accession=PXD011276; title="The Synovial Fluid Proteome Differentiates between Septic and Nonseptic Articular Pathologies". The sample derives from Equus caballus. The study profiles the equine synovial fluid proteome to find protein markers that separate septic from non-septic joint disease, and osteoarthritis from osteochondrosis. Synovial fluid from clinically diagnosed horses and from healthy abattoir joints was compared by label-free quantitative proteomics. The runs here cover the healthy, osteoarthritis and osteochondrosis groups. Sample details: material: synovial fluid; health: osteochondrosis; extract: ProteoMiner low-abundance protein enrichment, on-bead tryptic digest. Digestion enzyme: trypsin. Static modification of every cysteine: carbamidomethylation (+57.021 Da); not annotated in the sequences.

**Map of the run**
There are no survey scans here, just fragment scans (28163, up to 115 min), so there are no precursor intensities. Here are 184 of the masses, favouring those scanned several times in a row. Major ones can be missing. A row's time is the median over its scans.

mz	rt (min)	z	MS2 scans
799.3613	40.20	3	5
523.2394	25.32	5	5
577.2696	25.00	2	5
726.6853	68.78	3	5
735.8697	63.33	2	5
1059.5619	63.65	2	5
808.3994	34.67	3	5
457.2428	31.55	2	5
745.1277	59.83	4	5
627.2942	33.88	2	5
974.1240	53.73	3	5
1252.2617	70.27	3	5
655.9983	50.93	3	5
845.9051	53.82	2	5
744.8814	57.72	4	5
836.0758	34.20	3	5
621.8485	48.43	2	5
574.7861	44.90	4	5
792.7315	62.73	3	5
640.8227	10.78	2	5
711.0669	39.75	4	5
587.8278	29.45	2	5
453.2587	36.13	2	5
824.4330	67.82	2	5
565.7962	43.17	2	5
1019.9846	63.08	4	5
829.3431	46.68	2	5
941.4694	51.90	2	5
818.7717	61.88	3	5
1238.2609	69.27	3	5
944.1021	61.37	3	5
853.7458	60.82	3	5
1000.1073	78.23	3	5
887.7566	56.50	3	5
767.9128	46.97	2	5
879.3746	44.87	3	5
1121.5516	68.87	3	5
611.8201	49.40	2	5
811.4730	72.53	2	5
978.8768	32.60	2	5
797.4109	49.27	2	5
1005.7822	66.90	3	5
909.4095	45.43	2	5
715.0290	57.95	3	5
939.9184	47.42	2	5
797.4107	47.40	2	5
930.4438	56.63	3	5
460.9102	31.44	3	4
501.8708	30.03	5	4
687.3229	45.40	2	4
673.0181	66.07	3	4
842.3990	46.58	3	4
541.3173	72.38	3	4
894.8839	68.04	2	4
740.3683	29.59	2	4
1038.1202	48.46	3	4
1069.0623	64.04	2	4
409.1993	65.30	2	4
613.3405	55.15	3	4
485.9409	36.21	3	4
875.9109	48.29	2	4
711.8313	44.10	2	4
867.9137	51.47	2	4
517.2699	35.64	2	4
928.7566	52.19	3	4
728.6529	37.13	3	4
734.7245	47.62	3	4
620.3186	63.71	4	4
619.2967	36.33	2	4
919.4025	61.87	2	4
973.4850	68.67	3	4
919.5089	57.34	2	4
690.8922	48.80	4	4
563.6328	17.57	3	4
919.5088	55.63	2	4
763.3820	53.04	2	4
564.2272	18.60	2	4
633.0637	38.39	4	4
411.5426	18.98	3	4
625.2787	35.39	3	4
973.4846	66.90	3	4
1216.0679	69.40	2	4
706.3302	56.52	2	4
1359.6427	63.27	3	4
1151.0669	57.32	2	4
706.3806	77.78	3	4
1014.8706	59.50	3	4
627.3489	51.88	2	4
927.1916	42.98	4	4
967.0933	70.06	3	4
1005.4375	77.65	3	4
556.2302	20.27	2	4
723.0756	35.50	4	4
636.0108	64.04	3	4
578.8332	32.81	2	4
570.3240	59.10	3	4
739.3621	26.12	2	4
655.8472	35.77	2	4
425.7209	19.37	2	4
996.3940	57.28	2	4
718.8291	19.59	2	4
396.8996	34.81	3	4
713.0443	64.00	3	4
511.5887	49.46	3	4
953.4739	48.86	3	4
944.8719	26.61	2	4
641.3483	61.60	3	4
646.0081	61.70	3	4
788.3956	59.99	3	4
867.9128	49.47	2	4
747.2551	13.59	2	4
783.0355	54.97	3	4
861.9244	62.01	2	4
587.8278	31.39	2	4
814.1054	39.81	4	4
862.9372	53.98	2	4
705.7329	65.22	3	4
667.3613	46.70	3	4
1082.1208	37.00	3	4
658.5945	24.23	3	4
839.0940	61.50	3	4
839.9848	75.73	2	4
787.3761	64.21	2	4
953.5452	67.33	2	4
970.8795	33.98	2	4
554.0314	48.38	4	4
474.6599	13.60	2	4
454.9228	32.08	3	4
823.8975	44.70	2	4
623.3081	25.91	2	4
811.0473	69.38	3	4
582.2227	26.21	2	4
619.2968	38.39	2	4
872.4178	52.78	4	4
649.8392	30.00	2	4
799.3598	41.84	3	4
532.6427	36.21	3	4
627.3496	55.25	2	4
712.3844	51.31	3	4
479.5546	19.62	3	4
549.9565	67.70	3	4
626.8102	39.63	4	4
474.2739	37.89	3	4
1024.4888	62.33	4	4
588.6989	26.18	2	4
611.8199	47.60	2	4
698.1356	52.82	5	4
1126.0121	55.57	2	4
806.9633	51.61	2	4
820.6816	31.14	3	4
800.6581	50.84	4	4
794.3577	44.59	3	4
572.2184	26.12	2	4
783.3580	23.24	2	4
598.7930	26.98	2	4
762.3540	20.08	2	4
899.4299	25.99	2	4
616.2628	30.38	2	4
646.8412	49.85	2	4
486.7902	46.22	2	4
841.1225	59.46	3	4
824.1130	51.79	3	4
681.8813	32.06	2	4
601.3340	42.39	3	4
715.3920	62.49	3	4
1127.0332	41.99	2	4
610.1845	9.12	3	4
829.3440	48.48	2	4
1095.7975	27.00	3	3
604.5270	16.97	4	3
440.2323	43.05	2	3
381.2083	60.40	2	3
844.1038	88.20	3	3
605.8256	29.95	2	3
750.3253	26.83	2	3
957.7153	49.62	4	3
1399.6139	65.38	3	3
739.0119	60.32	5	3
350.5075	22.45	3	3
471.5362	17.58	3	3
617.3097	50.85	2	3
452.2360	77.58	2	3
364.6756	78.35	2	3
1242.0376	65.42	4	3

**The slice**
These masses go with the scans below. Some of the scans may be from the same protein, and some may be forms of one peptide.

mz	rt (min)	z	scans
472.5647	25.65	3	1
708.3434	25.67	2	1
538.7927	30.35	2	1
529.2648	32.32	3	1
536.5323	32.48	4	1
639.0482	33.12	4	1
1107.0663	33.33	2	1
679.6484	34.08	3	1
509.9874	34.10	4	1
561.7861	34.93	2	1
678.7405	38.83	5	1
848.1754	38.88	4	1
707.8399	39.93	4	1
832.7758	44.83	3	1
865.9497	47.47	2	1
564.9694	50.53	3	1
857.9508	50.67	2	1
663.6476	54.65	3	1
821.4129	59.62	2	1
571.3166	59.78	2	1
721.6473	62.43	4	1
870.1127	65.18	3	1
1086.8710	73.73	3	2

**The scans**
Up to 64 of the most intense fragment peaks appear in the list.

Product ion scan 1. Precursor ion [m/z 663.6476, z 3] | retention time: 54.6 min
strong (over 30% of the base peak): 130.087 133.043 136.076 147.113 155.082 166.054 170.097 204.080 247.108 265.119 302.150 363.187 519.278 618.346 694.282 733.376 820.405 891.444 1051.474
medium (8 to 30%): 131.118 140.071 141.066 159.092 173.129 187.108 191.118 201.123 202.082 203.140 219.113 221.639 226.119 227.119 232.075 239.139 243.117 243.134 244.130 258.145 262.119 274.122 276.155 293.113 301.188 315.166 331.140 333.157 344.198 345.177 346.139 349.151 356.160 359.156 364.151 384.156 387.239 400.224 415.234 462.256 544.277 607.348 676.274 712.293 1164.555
What each peak is: 147.113 is y1 +K | 276.155 is y2 +E | 363.187 is y3 +S | 462.256 is y4 +V | 519.278 is y5 +G | 618.346 is y6 +V | 733.376 is y7 +D | 820.405 is y8 +S | 891.444 is y9 +A | 1051.474 is y10 +C | 1164.555 is y11 +L | 293.113 is b2 +EY | 364.151 is b3 +A | 712.293 is b6 +FNS | 130.087 is y1-NH3 | 258.145 is y2-H2O | 345.177 is y3-H2O | 346.139 is b3-H2O | 694.282 is b6-H2O | 265.119 is a2 | 173.129 is internal-SL-CO | 187.108 is internal-VS | 191.118 is internal-AF-CO | 201.123 is internal-SL | 202.082 is internal-NS | 204.080 is internal-CA-CO | 219.113 is internal-AF | 226.119 is internal-GVS-H2O | 232.075 is internal-CA | 244.130 is internal-GVS | 262.119 is internal-FN | 274.122 is internal-LC | 315.166 is internal-NSL | 331.140 is internal-FNS-H2O | 333.157 is internal-AFN | 349.151 is internal-FNS | 359.156 is internal-SDVG | 133.043 is imm C(cam) | 136.076 is imm Y
Peptide matches:
1. EYAFNSLLCASDVGVSEK | 99%

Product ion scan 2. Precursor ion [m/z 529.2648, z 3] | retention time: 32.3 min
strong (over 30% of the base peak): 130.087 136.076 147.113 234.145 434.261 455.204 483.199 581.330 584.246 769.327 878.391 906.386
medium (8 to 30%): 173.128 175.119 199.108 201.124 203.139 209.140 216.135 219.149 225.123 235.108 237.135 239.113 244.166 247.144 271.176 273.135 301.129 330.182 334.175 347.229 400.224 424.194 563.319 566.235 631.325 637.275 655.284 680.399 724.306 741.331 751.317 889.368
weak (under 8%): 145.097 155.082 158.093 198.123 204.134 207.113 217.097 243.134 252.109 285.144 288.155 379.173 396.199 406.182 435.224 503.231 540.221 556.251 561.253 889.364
What each peak is: 147.113 is y1 +K | 234.145 is y2 +S | 347.229 is y3 +L | 434.261 is y4 +S | 581.330 is y5 +F | 680.399 is y6 +V | 483.199 is b4 | 584.246 is b5 +T | 655.284 is b6 +A | 769.327 is b7 +N | 906.386 is b8 +H | 503.231 is b9(2+) +V | 130.087 is y1-NH3 | 216.135 is y2-H2O | 563.319 is y5-H2O | 400.224 is y7-H2O(2+) | 566.235 is b5-H2O | 637.275 is b6-H2O | 751.317 is b7-H2O | 889.364 is b8-NH3 | 155.082 is a2 | 455.204 is a4 | 556.251 is a5 | 741.331 is a7 | 878.391 is a8 | 173.128 is internal-SL-CO | 201.124 is internal-SL | 207.113 is internal-AY-CO | 209.140 is internal-HV-CO | 219.149 is internal-VF-CO | 235.108 is internal-AY | 237.135 is internal-HV | 239.113 is internal-HT | 247.144 is internal-VF | 252.109 is internal-NH | 273.135 is internal-YH-CO | 288.155 is internal-SLS | 301.129 is internal-YH | 334.175 is internal-VFS | 424.194 is internal-HTAN | 435.224 is internal-FSLS | 136.076 is imm Y
Peptide matches:
1. (-17.03)-QAYHTANHVFSLSK | 99%

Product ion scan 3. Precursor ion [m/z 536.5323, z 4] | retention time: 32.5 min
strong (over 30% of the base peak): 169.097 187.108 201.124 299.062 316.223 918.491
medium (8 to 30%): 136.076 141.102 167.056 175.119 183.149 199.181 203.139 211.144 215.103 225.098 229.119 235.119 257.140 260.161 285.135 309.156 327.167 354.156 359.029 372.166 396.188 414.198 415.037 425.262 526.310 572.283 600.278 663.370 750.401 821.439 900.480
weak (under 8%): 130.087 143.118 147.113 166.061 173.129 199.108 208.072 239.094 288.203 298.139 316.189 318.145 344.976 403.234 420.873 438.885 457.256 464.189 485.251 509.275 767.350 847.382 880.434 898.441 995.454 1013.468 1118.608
What each peak is: 175.119 is y1 +R | 288.203 is y2 +L | 425.262 is y3 +H | 526.310 is y4 +T | 663.370 is y5 +H | 750.401 is y6 +S | 821.439 is y7 +A | 918.491 is y8 +P | 1118.608 is y10 +SL | 215.103 is b2 +VD | 900.480 is y8-H2O | 187.108 is a2 | 309.156 is internal-PTQ-H2O | 327.167 is internal-PTQ | 354.156 is internal-SFH-H2O | 372.166 is internal-SFH | 414.198 is internal-PTQS | 485.251 is internal-LSFH
Peptide matches:
1. VDLSFHPTQSLPASHTHLR | 99%

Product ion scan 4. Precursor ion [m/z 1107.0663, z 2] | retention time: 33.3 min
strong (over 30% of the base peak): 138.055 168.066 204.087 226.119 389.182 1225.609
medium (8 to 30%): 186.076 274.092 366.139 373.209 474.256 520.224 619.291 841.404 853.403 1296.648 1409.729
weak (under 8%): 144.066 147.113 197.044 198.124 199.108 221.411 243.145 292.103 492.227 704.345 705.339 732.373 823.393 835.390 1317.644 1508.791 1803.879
What each peak is: 147.113 is y1 +K | 373.209 is y3 +PE | 474.256 is y4 +T | 704.345 is y6 +TE | 841.404 is y7 +H | 1225.609 is y11 | 1296.648 is y12 +A | 1409.729 is y13 +L | 1508.791 is y14 +V | 705.339 is b6 | 823.393 is y7-H2O
Peptide matches:
1. GKPQYMVLAPSSLHTETPEK | 90%

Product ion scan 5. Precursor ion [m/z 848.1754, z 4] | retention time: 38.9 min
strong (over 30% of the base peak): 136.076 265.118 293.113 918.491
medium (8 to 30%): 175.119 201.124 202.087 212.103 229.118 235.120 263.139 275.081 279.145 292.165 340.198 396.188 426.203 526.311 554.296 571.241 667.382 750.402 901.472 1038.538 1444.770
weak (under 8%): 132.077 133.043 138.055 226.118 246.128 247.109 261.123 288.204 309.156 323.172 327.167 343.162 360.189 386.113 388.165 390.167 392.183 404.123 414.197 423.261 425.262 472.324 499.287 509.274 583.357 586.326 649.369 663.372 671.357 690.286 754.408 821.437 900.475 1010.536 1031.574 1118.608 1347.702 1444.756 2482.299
Against scan 3, the neutral mass is about 1246.57 Da heavier. Recurring here: that scan's y2, y3, y4, y5, y6, y7, y8 and y10.
What each peak is: 175.119 is y1 +R | 288.204 is y2 +L | 425.262 is y3 +H | 526.311 is y4 +T | 663.372 is y5 +H | 750.402 is y6 +S | 821.437 is y7 +A | 918.491 is y8 +P | 1031.574 is y9 +L | 1118.608 is y10 +S | 1444.770 is y13 +PTQ | 2482.299 is y22 | 293.113 is b2 +YE | 392.183 is b3 +V | 900.475 is y8-H2O | 901.472 is y8-NH3 | 265.118 is a2 | 201.124 is internal-LS | 212.103 is internal-PN | 229.118 is internal-EV | 235.120 is internal-HP | 275.081 is internal-NC | 309.156 is internal-PTQ-H2O | 327.167 is internal-PTQ | 340.198 is internal-PNK | 343.162 is internal-VEN | 386.113 is internal-ENC-H2O | 388.165 is internal-NCL | 404.123 is internal-ENC | 414.197 is internal-PTQS | 554.296 is internal-PNKVD | 667.382 is internal-PNKVDL | 133.043 is imm C(cam) | 136.076 is imm Y
Peptide matches:
1. YEVENCLPNKVDLSFHPTQSLPASHTHLR | 99%

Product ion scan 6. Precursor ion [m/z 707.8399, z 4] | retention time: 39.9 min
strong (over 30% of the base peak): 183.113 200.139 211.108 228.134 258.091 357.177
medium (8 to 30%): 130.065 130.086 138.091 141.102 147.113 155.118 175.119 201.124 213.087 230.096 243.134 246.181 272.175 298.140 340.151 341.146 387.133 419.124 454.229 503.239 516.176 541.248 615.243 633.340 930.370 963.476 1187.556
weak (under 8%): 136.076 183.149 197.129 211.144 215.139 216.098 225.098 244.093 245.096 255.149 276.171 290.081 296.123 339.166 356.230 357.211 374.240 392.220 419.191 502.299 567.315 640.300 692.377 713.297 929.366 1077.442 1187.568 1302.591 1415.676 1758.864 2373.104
What each peak is: 147.113 is y1 +K | 246.181 is y2 +V | 374.240 is y3 +Q | 502.299 is y4 +Q | 633.340 is y5 +M | 963.476 is y8 +GCI | 1187.568 is y10 +SH | 1302.591 is y11 +D | 1415.676 is y12 +L | 1758.864 is y15 +SQK | 2373.104 is y20 | 228.134 is b2 +NL | 357.177 is b3 +E | 130.086 is y1-NH3 | 356.230 is y3-H2O | 357.211 is y3-NH3 | 211.108 is b2-NH3 | 339.166 is b3-H2O | 340.151 is b3-NH3 | 200.139 is a2 | 197.129 is internal-VP | 215.139 is internal-LE-CO | 216.098 is internal-SQ | 225.098 is internal-SH | 230.096 is internal-PC-CO | 243.134 is internal-LE | 258.091 is internal-PC | 290.081 is internal-CE | 387.133 is internal-PCE | 419.124 is internal-CEE | 516.176 is internal-PCEE | 615.243 is internal-PCEEV
Peptide matches:
1. NLEVPCEEVSQKLDSHGCIMQQVK | 99%
Likely interfering peptide: LPDQLPM(+15.99)TEFSEGDNHDR (3+, m/z 706.31): 175.119 is y1 | 211.144 is b2 | 454.229 is b4 | 541.248 is y4 | 567.315 is b5 | 713.297 is y6 | 929.366 is y8

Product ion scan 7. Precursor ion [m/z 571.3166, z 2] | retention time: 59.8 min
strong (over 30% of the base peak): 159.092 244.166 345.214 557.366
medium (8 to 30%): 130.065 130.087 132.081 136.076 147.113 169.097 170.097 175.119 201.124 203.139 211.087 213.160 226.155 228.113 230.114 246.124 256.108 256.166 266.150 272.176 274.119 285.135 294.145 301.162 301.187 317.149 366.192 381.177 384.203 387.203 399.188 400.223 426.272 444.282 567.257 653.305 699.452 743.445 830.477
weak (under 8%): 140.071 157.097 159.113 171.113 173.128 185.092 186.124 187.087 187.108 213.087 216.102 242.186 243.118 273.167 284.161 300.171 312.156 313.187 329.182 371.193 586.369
What each peak is: 147.113 is y1 +K | 244.166 is y2 +P | 345.214 is y3 +T | 444.282 is y4 +V | 557.366 is y5 +L | 743.445 is y6 +W | 830.477 is y7 +S | 213.087 is b2 +(-17.03)-QT | 312.156 is b3 +V | 399.188 is b4 +S | 130.087 is y1-NH3 | 226.155 is y2-H2O | 426.272 is y4-H2O | 294.145 is b3-H2O | 381.177 is b4-H2O | 567.257 is b5-H2O | 185.092 is a2 | 284.161 is a3 | 371.193 is a4 | 159.113 is internal-VS-CO | 169.097 is internal-VS-H2O | 173.128 is internal-TV-CO | 187.108 is internal-VS | 201.124 is internal-TV | 213.160 is internal-LV | 246.124 is internal-SW-CO | 256.108 is internal-SW-H2O | 272.176 is internal-WL-CO | 274.119 is internal-SW | 300.171 is internal-WL | 387.203 is internal-SWL | 159.092 is imm W
Peptide matches:
1. (-17.03)-QTVSWLVTPK | 99%
Likely interfering peptide: HFVPGDPFLLQALVR (3+, m/z 570.32): 175.119 is y1 | 285.135 is b2 | 384.203 is b3 | 586.369 is y5 | 653.305 is b6 | 699.452 is y6

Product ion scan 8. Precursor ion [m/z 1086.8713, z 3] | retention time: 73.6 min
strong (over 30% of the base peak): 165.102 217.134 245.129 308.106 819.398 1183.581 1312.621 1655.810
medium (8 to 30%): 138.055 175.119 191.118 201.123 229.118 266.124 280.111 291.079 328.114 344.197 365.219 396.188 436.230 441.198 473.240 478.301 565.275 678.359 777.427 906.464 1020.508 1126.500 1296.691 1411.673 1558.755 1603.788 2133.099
What each peak is: 175.119 is y1 +R | 436.230 is y3 +NF | 565.275 is y4 +E | 678.359 is y5 +I | 777.427 is y6 +V | 906.464 is y7 +E | 1020.508 is y8 +N | 1183.581 is y9 +Y | 1312.621 is y10 +E | 1411.673 is y11 +V | 1558.755 is y12 +F | 1655.810 is y13 +P | 2133.099 is y18 | 308.106 is b2 +FC | 1126.500 is b9 | 1603.788 is b14 | 819.398 is y13-H2O(2+) | 280.111 is a2 | 201.123 is internal-DI-CO | 217.134 is internal-PF-CO | 229.118 is internal-DI | 245.129 is internal-PF | 266.124 is internal-HQ | 328.114 is internal-PDD | 344.197 is internal-PFV | 365.219 is internal-PPVA | 441.198 is internal-PDDI | 473.240 is internal-PFVE | 478.301 is internal-PPVAL
Peptide matches:
1. FCPDDIIHQPPVALPFVEYNEVIENFR | 99%

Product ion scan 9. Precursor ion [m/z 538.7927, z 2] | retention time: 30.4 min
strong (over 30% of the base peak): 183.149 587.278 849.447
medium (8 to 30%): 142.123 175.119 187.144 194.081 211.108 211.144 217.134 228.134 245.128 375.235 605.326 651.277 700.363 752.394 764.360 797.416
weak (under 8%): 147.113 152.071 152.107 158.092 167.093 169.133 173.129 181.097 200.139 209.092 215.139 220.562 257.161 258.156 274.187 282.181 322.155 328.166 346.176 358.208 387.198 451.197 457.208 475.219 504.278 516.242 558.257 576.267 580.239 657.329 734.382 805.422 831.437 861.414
What each peak is: 175.119 is y1 +R | 274.187 is y2 +V | 375.235 is y3 +T | 504.278 is y4 +E | 605.326 is y5 +T | 752.394 is y6 +F | 849.447 is y7 +P | 228.134 is b2 +VQ | 158.092 is y1-NH3 | 257.161 is y2-NH3 | 358.208 is y3-NH3 | 734.382 is y6-H2O | 831.437 is y7-H2O | 211.108 is b2-NH3 | 200.139 is a2 | 217.134 is internal-PF-CO | 245.128 is internal-PF | 328.166 is internal-PFT-H2O | 346.176 is internal-PFT | 475.219 is internal-PFTE | 576.267 is internal-PFTET
Peptide matches:
1. VQPFTETVR | 99%
Likely interfering peptide: LTPLAEEM(+15.99)R (2+, m/z 538.28): 215.139 is b2 | 322.155 is y2 | 451.197 is y3 | 580.239 is y4 | 651.277 is y5 | 764.360 is y6 | 861.414 is y7

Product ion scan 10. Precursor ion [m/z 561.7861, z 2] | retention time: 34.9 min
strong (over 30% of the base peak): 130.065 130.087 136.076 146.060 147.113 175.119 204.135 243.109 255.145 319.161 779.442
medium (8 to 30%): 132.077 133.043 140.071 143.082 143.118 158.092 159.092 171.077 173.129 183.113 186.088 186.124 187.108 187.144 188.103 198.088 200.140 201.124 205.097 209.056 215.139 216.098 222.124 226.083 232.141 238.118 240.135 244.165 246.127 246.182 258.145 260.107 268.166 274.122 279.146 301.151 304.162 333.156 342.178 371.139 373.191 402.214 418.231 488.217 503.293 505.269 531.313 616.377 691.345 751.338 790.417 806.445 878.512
What each peak is: 147.113 is y1 +K | 204.135 is y2 +G | 319.161 is y3 +D | 418.231 is y4 +V | 531.313 is y5 +L | 691.345 is y6 +C | 790.417 is y7 +V | 205.097 is b2 +FG | 333.156 is b3 +Q | 130.087 is y1-NH3 | 186.124 is y2-H2O | 187.108 is y2-NH3 | 301.151 is y3-H2O | 373.191 is internal-VCL | 488.217 is internal-CLVD | 133.043 is imm C(cam)
Peptide matches:
1. FGQVCLVDGK | 99%

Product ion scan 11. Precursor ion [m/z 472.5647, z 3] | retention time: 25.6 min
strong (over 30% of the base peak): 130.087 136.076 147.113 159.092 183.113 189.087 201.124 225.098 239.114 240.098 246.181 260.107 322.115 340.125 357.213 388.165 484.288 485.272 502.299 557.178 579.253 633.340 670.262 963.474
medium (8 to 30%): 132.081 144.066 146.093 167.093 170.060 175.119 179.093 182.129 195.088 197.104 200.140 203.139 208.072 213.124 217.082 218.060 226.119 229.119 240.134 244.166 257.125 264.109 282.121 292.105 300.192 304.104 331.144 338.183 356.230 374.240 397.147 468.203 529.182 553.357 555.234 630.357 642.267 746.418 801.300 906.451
Compared with scan 6, the neutral mass is about 1412.66 Da lighter. Recurring here: scan 6's y1, y2, y3, y4, y5 and y8.
What each peak is: 147.113 is y1 +K | 246.181 is y2 +V | 374.240 is y3 +Q | 502.299 is y4 +Q | 633.340 is y5 +M | 746.418 is y6 +I | 906.451 is y7 +C | 963.474 is y8 +G | 229.119 is b2 +LD | 670.262 is b6 | 130.087 is y1-NH3 | 356.230 is y3-H2O | 357.213 is y3-NH3 | 484.288 is y4-H2O | 485.272 is y4-NH3 | 201.124 is a2 | 642.267 is a6 | 264.109 is internal-SHG-H2O | 282.121 is internal-SHG | 322.115 is internal-DSH-H2O | 331.144 is internal-GCI | 340.125 is internal-DSH | 388.165 is internal-MQQ | 397.147 is internal-DSHG | 468.203 is internal-HGCI
Peptide matches:
1. LDSHGCIMQQVK | 99%

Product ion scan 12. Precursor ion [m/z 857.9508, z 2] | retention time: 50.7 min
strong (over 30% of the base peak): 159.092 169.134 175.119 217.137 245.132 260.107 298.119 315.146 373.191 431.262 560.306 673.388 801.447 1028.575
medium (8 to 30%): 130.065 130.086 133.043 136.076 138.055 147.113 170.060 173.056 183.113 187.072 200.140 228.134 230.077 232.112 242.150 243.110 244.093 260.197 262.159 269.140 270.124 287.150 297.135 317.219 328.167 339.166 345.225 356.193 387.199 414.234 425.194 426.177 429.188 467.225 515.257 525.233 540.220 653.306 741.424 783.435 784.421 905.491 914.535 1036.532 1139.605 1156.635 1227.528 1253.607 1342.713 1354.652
What each peak is: 147.113 is y1 +K | 260.197 is y2 +L | 317.219 is y3 +G | 431.262 is y4 +N | 560.306 is y5 +E | 673.388 is y6 +L | 801.447 is y7 +Q | 914.535 is y8 +I | 1028.575 is y9 +N | 1156.635 is y10 +Q | 1342.713 is y11 +W | 245.132 is b2 +IM | 373.191 is b3 +Q | 130.086 is y1-NH3 | 414.234 is y4-NH3 | 783.435 is y7-H2O | 784.421 is y7-NH3 | 1139.605 is y10-NH3 | 217.137 is a2 | 200.140 is internal-NI-CO | 228.134 is internal-NI | 232.112 is internal-MQ-CO | 242.150 is internal-IQ | 243.110 is internal-QN | 244.093 is internal-EN | 260.107 is internal-MQ | 287.150 is internal-QW-CO | 315.146 is internal-QW | 356.193 is internal-QNI | 429.188 is internal-WQN | 159.092 is imm W
Peptide matches:
1. IMQWQNIQLENGLK | 99%

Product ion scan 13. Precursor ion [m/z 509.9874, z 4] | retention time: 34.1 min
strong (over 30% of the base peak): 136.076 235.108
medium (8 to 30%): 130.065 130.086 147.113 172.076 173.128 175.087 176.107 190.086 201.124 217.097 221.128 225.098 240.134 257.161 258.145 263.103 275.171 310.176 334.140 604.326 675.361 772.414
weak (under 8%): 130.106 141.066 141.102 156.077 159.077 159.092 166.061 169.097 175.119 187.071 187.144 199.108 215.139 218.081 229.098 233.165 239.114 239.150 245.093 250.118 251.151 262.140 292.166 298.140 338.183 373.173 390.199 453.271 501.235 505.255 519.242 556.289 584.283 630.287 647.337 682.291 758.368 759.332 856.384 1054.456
What each peak is: 147.113 is y1 +K | 275.171 is y2 +Q | 390.199 is y3 +D | 519.242 is y4 +E | 647.337 is y5 +K | 263.103 is b2 +DF | 334.140 is b3 +A | 130.086 is y1-NH3 | 257.161 is y2-H2O | 258.145 is y2-NH3 | 373.173 is y3-NH3 | 501.235 is y4-H2O | 758.368 is y6-NH3 | 245.093 is b2-H2O | 235.108 is a2 | 338.183 is internal-IHS
Peptide matches:
1. DFADFIHSSNQQKEDQK | 90%

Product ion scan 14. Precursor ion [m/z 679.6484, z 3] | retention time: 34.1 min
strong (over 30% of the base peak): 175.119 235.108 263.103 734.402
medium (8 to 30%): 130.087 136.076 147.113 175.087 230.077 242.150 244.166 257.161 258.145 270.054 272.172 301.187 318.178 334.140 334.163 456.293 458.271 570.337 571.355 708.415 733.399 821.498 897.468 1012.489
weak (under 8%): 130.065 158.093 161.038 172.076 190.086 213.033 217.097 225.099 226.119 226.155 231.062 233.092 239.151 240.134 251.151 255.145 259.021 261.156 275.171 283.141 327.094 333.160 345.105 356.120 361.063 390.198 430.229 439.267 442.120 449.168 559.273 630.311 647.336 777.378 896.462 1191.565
The same neutral mass as scan 13, at another charge and at about the same time. The peaks in common include that scan's b2, b3, y1, y2, y3 and y5.
What each peak is: 147.113 is y1 +K | 275.171 is y2 +Q | 390.198 is y3 +D | 647.336 is y5 +KE | 1191.565 is y10 | 263.103 is b2 +DF | 334.140 is b3 +A | 449.168 is b4 +D | 130.087 is y1-NH3 | 257.161 is y2-H2O | 258.145 is y2-NH3 | 630.311 is y5-NH3 | 235.108 is a2
Peptide matches:
1. DFADFIHSSNQQKEDQK | 99%

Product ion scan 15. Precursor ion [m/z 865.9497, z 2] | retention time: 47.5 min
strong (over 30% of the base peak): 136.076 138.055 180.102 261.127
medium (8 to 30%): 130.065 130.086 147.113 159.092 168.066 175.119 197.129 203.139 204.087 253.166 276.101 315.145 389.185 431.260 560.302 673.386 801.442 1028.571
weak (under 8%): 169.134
Against scan 12, the neutral mass is about 16.00 Da heavier. Recurring here: scan 12's y1, y4, y5, y6, y7 and y9. Shifted by that mass: that scan's b2 to 261.127, b3 to 389.185.
What each peak is: 147.113 is y1 +K | 431.260 is y4 +NGL | 560.302 is y5 +E | 673.386 is y6 +L | 801.442 is y7 +Q | 1028.571 is y9 +NI | 261.127 is b2 +IM(+15.99) | 389.185 is b3 +Q | 130.086 is y1-NH3 | 197.129 is b2-CH4SO | 159.092 is imm W
Peptide matches:
1. IM(+15.99)QWQNIQLENGLK | 99%

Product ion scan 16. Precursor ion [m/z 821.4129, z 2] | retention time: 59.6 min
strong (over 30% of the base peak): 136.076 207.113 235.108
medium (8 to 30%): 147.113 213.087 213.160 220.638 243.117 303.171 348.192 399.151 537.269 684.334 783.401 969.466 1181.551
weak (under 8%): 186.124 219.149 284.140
What each peak is: 147.113 is y1 +K | 537.269 is y5 | 684.334 is y6 +F | 783.401 is y7 +V | 969.466 is y9 +GE | 1181.551 is y11 +PD | 235.108 is b2 +YA | 348.192 is b3 +I | 207.113 is a2 | 213.087 is internal-PD | 399.151 is internal-PDGE | 136.076 is imm Y
Peptide matches:
1. YAILPDGEVFGDFAK | 99%

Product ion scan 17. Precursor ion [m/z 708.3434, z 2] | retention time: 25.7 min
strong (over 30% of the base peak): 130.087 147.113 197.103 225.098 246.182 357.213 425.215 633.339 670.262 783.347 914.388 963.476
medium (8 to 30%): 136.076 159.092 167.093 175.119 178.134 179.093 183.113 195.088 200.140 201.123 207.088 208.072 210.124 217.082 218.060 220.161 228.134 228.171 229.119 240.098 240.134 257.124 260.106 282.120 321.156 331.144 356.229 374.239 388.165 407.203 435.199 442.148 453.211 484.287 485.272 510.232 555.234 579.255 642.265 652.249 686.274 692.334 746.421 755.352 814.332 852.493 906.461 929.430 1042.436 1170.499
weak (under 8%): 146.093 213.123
The same neutral mass as scan 11, in a different charge state and at about the same time. Shared peaks include scan 11's b6, y1, y2, y3, y5, y6, y7 and y8.
What each peak is: 147.113 is y1 +K | 246.182 is y2 +V | 374.239 is y3 +Q | 633.339 is y5 +MQ | 746.421 is y6 +I | 906.461 is y7 +C | 963.476 is y8 +G | 229.119 is b2 +LD | 453.211 is b4 +SH | 510.232 is b5 +G | 670.262 is b6 +C | 783.347 is b7 +I | 914.388 is b8 +M | 1170.499 is b10 +QQ | 130.087 is y1-NH3 | 228.171 is y2-H2O | 356.229 is y3-H2O | 357.213 is y3-NH3 | 484.287 is y4-H2O | 485.272 is y4-NH3 | 435.199 is b4-H2O | 652.249 is b6-H2O | 201.123 is a2 | 425.215 is a4 | 642.265 is a6 | 755.352 is a7 | 167.093 is internal-HG-CO | 195.088 is internal-HG | 197.103 is internal-SH-CO | 200.140 is internal-QV-CO | 207.088 is internal-SH-H2O | 218.060 is internal-GC | 225.098 is internal-SH | 228.134 is internal-QV | 257.124 is internal-QQ | 260.106 is internal-MQ | 282.120 is internal-SHG | 331.144 is internal-GCI | 388.165 is internal-MQQ | 442.148 is internal-SHGC
Peptide matches:
1. LDSHGCIMQQVK | 99%

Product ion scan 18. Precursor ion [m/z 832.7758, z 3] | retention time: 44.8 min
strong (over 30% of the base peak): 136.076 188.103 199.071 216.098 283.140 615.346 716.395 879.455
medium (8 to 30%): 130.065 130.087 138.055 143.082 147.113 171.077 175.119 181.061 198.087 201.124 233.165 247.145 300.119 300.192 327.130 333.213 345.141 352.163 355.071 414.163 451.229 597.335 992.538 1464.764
What each peak is: 147.113 is y1 +K | 333.213 is y3 +SV | 615.346 is y6 +PGQ | 716.395 is y7 +T | 879.455 is y8 +Y | 992.538 is y9 +I | 1464.764 is y13 | 216.098 is b2 +NT | 345.141 is b3 +E | 130.087 is y1-NH3 | 597.335 is y6-H2O | 198.087 is b2-H2O | 199.071 is b2-NH3 | 327.130 is b3-H2O | 414.163 is b4-H2O | 188.103 is a2 | 201.124 is internal-SL | 247.145 is internal-VF | 283.140 is internal-PGQ | 300.192 is internal-SLV | 136.076 is imm Y
Peptide matches:
1. NTESLVFIQTDKQIYTPGQSVK | 90%

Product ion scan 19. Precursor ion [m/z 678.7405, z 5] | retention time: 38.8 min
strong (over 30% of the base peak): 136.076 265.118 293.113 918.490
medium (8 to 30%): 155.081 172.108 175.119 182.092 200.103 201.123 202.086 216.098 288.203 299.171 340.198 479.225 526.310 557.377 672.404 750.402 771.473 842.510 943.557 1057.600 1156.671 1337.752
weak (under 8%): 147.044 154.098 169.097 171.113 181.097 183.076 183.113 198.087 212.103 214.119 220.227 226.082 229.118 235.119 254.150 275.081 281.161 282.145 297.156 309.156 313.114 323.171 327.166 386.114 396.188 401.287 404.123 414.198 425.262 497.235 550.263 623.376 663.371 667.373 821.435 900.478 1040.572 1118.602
Same neutral mass as scan 5, at another charge and at about the same time. Recurring here: that scan's y2, y3, y4, y5, y6, y7, y8 and y10.
What each peak is: 175.119 is y1 +R | 288.203 is y2 +L | 425.262 is y3 +H | 526.310 is y4 +T | 663.371 is y5 +H | 750.402 is y6 +S | 821.435 is y7 +A | 918.490 is y8 +P | 1118.602 is y10 +SL | 293.113 is b2 +YE | 900.478 is y8-H2O | 265.118 is a2 | 169.097 is internal-PA | 183.113 is internal-LS-H2O | 198.087 is internal-QS-H2O | 201.123 is internal-LS | 212.103 is internal-PN | 216.098 is internal-QS | 229.118 is internal-EV | 235.119 is internal-HP | 275.081 is internal-NC | 309.156 is internal-PTQ-H2O | 327.166 is internal-PTQ | 340.198 is internal-PNK | 386.114 is internal-ENC-H2O | 404.123 is internal-ENC | 414.198 is internal-PTQS | 667.373 is internal-PNKVDL | 136.076 is imm Y
Peptide matches:
1. YEVENCLPNKVDLSFHPTQSLPASHTHLR | 90%
Likely interfering peptide: QAVNTAVDGVIIR (2+, m/z 678.39): 200.103 is b2 | 299.171 is b3 | 401.287 is y3 | 557.377 is y5 | 672.404 is y6 | 771.473 is y7 | 842.510 is y8 | 943.557 is y9 | 1057.600 is y10 | 1156.671 is y11

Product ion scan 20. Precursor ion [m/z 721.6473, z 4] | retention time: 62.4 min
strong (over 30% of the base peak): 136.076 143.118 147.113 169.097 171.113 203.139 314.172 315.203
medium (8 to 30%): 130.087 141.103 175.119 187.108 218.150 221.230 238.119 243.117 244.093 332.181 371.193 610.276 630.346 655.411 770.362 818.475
What each peak is: 147.113 is y1 +K | 218.150 is y2 +A | 315.203 is y3 +P | 655.411 is y6 +NLL | 818.475 is y7 +Y | 630.346 is y12(2+) | 171.113 is b2 +AV | 130.087 is y1-NH3 | 143.118 is a2 | 141.103 is internal-PA-CO | 169.097 is internal-PA | 187.108 is internal-SV | 244.093 is internal-DQ | 314.172 is internal-AEL | 136.076 is imm Y
Peptide matches:
1. AVDQSVLLMKPEAELSPASVYNLLPAK | 90%

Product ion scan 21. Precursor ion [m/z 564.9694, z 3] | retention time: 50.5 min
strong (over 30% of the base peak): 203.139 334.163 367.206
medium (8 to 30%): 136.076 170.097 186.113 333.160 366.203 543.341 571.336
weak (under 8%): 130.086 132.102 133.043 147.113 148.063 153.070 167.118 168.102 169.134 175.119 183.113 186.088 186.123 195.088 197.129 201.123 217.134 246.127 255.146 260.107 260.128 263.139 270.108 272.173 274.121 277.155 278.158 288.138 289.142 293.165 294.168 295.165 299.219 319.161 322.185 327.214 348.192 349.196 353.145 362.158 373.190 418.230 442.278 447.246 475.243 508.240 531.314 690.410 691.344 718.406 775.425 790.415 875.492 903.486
Relative to scan 10, the neutral mass is about 570.33 Da heavier. Recurring here: scan 10's y1, y3, y4, y5, y6 and y7. Moved by the same mass: that scan's b2 to 775.425 (b7 here), b3 to 903.486 (b8 here).
What each peak is: 147.113 is y1 +K | 319.161 is y3 +DG | 418.230 is y4 +V | 531.314 is y5 +L | 691.344 is y6 +C | 790.415 is y7 +V | 327.214 is b3 +RGI | 571.336 is b5 +PF | 718.406 is b6 +F | 775.425 is b7 +G | 903.486 is b8 +Q | 130.086 is y1-NH3 | 186.123 is y2-H2O | 299.219 is a3 | 543.341 is a5 | 690.410 is a6 | 875.492 is a8 | 133.043 is imm C(cam)
Peptide matches:
1. RGIPFFGQVCLVDGK | 90%

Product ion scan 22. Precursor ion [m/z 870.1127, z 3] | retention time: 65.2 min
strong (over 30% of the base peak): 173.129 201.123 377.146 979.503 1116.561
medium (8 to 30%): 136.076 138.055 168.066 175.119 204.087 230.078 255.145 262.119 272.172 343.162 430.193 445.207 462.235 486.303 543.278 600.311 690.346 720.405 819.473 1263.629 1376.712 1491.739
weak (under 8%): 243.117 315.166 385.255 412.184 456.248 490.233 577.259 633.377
What each peak is: 175.119 is y1 +R | 272.172 is y2 +P | 385.255 is y3 +L | 486.303 is y4 +T | 633.377 is y5 +F | 720.405 is y6 +S | 819.473 is y7 +V | 979.503 is y8 +C | 1116.561 is y9 +H | 1263.629 is y10 +F | 1376.712 is y11 +L | 1491.739 is y12 +D | 201.123 is b2 +SL | 462.235 is b4 +FN | 577.259 is b5 +D | 690.346 is b6 +L | 255.145 is y2-NH3 | 445.207 is b4-NH3 | 173.129 is a2 | 230.078 is internal-ND | 262.119 is internal-FN | 315.166 is internal-ADK | 343.162 is internal-NDL | 377.146 is internal-FND | 430.193 is internal-ADKD | 456.248 is internal-NDLI | 490.233 is internal-LFND
Peptide matches:
1. SLFNDLIADKDLFHCVSFTLPR | 99%

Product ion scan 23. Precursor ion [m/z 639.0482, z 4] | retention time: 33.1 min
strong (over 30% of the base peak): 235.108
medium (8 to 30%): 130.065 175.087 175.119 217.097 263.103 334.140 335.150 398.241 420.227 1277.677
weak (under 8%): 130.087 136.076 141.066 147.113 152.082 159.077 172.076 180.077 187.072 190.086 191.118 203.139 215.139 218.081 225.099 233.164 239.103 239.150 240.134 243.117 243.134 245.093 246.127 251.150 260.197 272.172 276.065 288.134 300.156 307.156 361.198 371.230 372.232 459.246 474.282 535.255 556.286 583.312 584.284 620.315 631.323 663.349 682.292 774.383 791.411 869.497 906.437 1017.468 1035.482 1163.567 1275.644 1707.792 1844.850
Against scan 14, this peptide measures about 516.24 Da heavier. Shared peaks include scan 14's b2, b3 and y1. Shifted by that mass: scan 14's y2 to 791.411 (y6 here), y3 to 906.437 (y7 here), y5 to 1163.567 (y9 here), y10 to 1707.792 (y14 here).
What each peak is: 147.113 is y1 +K | 260.197 is y2 +I | 420.227 is y3 +C | 535.255 is y4 +D | 663.349 is y5 +K | 791.411 is y6 +Q | 906.437 is y7 +D | 1035.482 is y8 +E | 1163.567 is y9 +K | 1707.792 is y14 | 1844.850 is y15 +H | 263.103 is b2 +DF | 334.140 is b3 +A | 130.087 is y1-NH3 | 774.383 is y6-NH3 | 1017.468 is y8-H2O | 245.093 is b2-H2O | 235.108 is a2 | 159.077 is internal-AD-CO | 187.072 is internal-AD | 225.099 is internal-HS | 251.150 is internal-IH | 276.065 is internal-DC
Peptide matches:
1. DFADFIHSSNQQKEDQKDCIK | 99%

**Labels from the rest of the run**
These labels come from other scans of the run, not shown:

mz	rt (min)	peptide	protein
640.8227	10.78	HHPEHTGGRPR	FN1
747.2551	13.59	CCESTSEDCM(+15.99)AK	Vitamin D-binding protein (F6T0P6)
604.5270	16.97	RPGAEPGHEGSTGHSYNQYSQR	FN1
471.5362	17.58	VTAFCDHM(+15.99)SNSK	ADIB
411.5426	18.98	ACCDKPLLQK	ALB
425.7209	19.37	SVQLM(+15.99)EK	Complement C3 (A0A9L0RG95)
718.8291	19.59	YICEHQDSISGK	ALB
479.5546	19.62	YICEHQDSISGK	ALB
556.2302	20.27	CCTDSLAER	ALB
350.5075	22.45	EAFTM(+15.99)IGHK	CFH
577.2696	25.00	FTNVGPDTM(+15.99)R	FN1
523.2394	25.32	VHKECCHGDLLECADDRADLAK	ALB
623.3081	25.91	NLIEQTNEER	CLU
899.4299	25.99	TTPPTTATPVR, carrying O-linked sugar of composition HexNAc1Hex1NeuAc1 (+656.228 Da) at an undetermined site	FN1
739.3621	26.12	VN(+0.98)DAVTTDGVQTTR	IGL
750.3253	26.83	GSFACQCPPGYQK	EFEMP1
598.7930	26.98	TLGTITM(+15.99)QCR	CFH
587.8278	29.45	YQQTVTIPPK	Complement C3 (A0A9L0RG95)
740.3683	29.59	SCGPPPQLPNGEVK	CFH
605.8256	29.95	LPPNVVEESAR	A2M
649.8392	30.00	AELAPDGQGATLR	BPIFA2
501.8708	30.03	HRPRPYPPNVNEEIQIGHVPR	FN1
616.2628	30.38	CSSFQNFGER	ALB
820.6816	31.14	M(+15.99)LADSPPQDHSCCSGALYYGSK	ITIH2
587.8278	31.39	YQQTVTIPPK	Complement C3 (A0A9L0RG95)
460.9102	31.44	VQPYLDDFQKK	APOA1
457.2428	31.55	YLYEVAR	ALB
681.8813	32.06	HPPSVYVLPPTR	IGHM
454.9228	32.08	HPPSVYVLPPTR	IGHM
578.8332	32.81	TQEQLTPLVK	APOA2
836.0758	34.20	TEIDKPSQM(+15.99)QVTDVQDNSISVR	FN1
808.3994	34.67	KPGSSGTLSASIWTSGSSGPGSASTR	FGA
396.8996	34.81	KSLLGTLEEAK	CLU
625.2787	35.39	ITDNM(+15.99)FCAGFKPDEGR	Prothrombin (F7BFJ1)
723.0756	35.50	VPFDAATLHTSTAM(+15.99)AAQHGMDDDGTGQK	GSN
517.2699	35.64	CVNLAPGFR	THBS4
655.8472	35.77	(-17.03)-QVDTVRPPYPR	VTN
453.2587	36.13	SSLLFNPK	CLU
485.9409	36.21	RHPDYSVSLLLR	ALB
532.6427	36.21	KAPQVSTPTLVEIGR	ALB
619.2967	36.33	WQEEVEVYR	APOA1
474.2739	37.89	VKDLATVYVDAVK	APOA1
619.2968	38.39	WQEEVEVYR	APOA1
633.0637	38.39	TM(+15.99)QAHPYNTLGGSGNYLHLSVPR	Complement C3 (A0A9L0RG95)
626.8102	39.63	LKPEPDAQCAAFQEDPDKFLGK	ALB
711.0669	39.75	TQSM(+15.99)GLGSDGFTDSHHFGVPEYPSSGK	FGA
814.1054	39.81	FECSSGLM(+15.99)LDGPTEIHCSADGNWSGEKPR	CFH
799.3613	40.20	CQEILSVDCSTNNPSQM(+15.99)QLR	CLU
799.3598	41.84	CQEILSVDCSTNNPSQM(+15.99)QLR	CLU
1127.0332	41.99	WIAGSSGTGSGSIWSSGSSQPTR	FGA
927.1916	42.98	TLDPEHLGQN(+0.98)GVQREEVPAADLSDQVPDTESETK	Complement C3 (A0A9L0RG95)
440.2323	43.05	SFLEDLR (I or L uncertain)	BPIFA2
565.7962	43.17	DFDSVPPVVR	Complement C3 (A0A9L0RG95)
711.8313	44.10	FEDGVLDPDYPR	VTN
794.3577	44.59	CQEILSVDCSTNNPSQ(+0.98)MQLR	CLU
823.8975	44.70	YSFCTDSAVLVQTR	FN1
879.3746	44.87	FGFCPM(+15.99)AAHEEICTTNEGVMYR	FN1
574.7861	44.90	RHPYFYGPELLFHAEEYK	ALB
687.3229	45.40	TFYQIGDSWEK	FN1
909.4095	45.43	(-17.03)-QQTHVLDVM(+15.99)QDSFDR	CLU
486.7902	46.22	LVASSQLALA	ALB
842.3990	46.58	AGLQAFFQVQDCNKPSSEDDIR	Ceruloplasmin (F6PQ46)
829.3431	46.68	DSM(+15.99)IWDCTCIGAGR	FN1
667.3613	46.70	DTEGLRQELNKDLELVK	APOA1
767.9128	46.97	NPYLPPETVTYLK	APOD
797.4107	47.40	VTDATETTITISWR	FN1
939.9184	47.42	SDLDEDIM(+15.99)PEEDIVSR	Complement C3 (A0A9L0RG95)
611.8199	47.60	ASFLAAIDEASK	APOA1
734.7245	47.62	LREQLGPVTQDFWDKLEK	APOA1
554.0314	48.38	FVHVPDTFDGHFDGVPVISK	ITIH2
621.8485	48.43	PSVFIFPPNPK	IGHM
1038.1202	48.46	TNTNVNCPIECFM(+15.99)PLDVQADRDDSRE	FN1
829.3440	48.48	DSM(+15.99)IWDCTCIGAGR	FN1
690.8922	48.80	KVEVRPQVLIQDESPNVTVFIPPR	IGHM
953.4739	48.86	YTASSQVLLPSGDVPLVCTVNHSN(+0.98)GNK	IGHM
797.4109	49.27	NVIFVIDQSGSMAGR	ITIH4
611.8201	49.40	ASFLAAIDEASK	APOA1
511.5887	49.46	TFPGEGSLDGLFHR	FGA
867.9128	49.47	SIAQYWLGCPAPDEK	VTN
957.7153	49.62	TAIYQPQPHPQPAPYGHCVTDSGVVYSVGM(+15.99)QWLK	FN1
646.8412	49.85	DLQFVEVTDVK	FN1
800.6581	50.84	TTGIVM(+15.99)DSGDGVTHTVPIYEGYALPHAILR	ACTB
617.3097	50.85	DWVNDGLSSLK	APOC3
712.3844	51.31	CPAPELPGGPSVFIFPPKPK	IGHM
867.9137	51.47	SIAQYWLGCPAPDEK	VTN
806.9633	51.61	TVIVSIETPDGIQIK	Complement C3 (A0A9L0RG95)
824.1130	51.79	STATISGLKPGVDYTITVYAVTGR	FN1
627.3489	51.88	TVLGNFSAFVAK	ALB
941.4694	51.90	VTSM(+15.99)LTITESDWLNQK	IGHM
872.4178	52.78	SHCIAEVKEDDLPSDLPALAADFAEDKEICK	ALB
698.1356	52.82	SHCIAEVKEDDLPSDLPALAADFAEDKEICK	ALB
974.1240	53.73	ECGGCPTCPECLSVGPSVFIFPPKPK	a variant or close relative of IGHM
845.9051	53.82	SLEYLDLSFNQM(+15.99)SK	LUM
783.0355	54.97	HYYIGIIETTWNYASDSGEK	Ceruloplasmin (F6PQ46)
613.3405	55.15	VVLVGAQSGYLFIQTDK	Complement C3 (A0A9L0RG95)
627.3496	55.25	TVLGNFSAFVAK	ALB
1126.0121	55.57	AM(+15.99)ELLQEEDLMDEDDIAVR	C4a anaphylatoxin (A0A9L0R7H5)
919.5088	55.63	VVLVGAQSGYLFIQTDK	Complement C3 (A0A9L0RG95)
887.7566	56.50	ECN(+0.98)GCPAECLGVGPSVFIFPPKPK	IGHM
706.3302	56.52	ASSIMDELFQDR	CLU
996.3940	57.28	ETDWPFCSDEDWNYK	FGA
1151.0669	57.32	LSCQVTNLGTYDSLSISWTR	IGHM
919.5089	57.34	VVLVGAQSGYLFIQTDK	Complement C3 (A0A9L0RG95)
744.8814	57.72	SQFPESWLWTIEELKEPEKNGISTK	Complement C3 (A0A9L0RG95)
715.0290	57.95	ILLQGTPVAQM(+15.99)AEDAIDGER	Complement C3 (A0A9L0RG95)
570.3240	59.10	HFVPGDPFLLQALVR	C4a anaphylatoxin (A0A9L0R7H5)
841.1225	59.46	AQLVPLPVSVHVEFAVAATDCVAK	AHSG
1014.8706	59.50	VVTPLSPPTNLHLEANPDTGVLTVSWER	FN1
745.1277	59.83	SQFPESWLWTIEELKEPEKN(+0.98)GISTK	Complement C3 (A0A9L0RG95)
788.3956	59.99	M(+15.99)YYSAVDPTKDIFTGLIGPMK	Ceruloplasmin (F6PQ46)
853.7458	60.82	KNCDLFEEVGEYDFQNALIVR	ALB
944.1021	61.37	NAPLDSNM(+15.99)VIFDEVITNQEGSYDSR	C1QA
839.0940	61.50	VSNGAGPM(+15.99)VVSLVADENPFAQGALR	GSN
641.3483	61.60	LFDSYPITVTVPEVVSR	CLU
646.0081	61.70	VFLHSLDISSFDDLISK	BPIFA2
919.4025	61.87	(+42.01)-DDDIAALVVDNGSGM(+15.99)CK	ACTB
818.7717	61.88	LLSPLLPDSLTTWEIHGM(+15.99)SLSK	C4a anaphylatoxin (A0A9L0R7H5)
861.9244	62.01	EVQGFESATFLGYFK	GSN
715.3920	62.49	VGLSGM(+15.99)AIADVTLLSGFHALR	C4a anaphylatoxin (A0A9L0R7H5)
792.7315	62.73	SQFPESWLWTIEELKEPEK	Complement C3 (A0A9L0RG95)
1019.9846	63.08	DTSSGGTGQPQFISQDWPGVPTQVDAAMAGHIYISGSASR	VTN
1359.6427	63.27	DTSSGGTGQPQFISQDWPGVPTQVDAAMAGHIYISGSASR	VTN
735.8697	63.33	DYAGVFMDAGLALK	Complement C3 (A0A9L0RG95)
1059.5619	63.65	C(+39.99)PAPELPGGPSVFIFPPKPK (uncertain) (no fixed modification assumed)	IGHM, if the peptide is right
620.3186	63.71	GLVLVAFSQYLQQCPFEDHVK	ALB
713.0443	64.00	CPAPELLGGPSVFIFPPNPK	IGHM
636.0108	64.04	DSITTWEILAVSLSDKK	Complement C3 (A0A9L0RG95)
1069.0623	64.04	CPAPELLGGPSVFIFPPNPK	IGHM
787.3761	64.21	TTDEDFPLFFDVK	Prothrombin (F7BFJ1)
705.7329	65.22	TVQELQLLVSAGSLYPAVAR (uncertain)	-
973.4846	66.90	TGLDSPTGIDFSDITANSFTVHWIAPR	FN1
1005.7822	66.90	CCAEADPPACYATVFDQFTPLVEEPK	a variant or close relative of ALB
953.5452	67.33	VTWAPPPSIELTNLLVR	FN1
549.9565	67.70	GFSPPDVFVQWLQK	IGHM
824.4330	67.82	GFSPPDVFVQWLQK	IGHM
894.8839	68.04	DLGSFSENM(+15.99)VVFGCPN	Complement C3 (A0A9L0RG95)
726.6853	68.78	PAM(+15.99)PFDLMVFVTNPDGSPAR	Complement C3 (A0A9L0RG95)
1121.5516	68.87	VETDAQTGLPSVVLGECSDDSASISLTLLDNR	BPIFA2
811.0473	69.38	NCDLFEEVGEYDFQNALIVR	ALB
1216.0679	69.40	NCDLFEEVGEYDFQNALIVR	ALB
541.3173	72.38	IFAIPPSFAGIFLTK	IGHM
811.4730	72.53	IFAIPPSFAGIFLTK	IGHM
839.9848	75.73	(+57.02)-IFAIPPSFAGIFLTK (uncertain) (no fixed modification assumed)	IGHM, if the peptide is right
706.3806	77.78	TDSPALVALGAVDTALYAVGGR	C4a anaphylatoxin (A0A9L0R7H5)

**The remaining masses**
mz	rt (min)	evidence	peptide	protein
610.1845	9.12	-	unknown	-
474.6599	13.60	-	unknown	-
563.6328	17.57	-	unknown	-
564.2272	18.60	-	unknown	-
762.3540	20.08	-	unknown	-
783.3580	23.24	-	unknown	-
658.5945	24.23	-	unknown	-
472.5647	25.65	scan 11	LDSHGCIMQQVK	A2M
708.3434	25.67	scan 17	LDSHGCIMQQVK	A2M
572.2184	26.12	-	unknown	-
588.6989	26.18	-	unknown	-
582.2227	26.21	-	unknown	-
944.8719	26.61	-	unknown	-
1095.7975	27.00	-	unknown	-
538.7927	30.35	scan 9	VQPFTETVR	A2M
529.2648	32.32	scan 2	(-17.03)-QAYHTANHVFSLSK	A2M
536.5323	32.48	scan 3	VDLSFHPTQSLPASHTHLR	A2M
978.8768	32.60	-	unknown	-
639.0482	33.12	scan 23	DFADFIHSSNQQKEDQKDCIK	A2M
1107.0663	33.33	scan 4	GKPQYMVLAPSSLHTETPEK	A2M
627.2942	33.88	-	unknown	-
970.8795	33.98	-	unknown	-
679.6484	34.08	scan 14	DFADFIHSSNQQKEDQK	A2M
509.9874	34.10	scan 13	DFADFIHSSNQQKEDQK	A2M
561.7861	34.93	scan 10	FGQVCLVDGK	A2M
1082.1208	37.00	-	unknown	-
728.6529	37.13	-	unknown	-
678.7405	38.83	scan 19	YEVENCLPNKVDLSFHPTQSLPASHTHLR	A2M
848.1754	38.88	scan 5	YEVENCLPNKVDLSFHPTQSLPASHTHLR	A2M
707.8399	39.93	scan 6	NLEVPCEEVSQKLDSHGCIMQQVK	A2M
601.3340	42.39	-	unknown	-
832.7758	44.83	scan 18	NTESLVFIQTDKQIYTPGQSVK	A2M
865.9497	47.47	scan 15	IM(+15.99)QWQNIQLENGLK	A2M
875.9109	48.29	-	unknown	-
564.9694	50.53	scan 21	RGIPFFGQVCLVDGK	A2M
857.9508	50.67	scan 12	IMQWQNIQLENGLK	A2M
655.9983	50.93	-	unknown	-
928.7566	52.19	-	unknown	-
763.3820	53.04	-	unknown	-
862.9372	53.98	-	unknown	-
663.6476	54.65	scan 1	EYAFNSLLCASDVGVSEK	A2M
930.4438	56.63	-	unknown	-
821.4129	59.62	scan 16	YAILPDGEVFGDFAK	A2M
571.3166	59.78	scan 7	(-17.03)-QTVSWLVTPK	A2M
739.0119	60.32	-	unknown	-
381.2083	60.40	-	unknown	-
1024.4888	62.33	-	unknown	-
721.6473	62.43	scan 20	AVDQSVLLMKPEAELSPASVYNLLPAK	A2M
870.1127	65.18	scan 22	SLFNDLIADKDLFHCVSFTLPR	A2M
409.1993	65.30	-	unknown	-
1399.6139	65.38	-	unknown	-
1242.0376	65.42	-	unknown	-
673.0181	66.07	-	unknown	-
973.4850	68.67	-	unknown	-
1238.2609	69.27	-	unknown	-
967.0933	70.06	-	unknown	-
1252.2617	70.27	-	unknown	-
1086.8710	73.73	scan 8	FCPDDIIHQPPVALPFVEYNEVIENFR	A2M
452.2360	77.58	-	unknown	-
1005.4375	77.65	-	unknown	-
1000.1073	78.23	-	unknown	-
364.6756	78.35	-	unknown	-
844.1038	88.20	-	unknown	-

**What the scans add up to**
- Scans 1, 2, 3, 4, 5, 6, 7, 8, 9, 10, 11, 12, 13, 14, 15, 16, 17, 18, 19, 20, 21, 22 and 23: 19 peptides of Alpha-2-macroglobulin (A2M, F6QAD8). These scans cover residues 27-46, 72-93, 124-145, 175-188, 282-305, 362-376, 445-458, 545-588, 601-648, 692-727, 849-858 and 908-925 of its 1467 residues.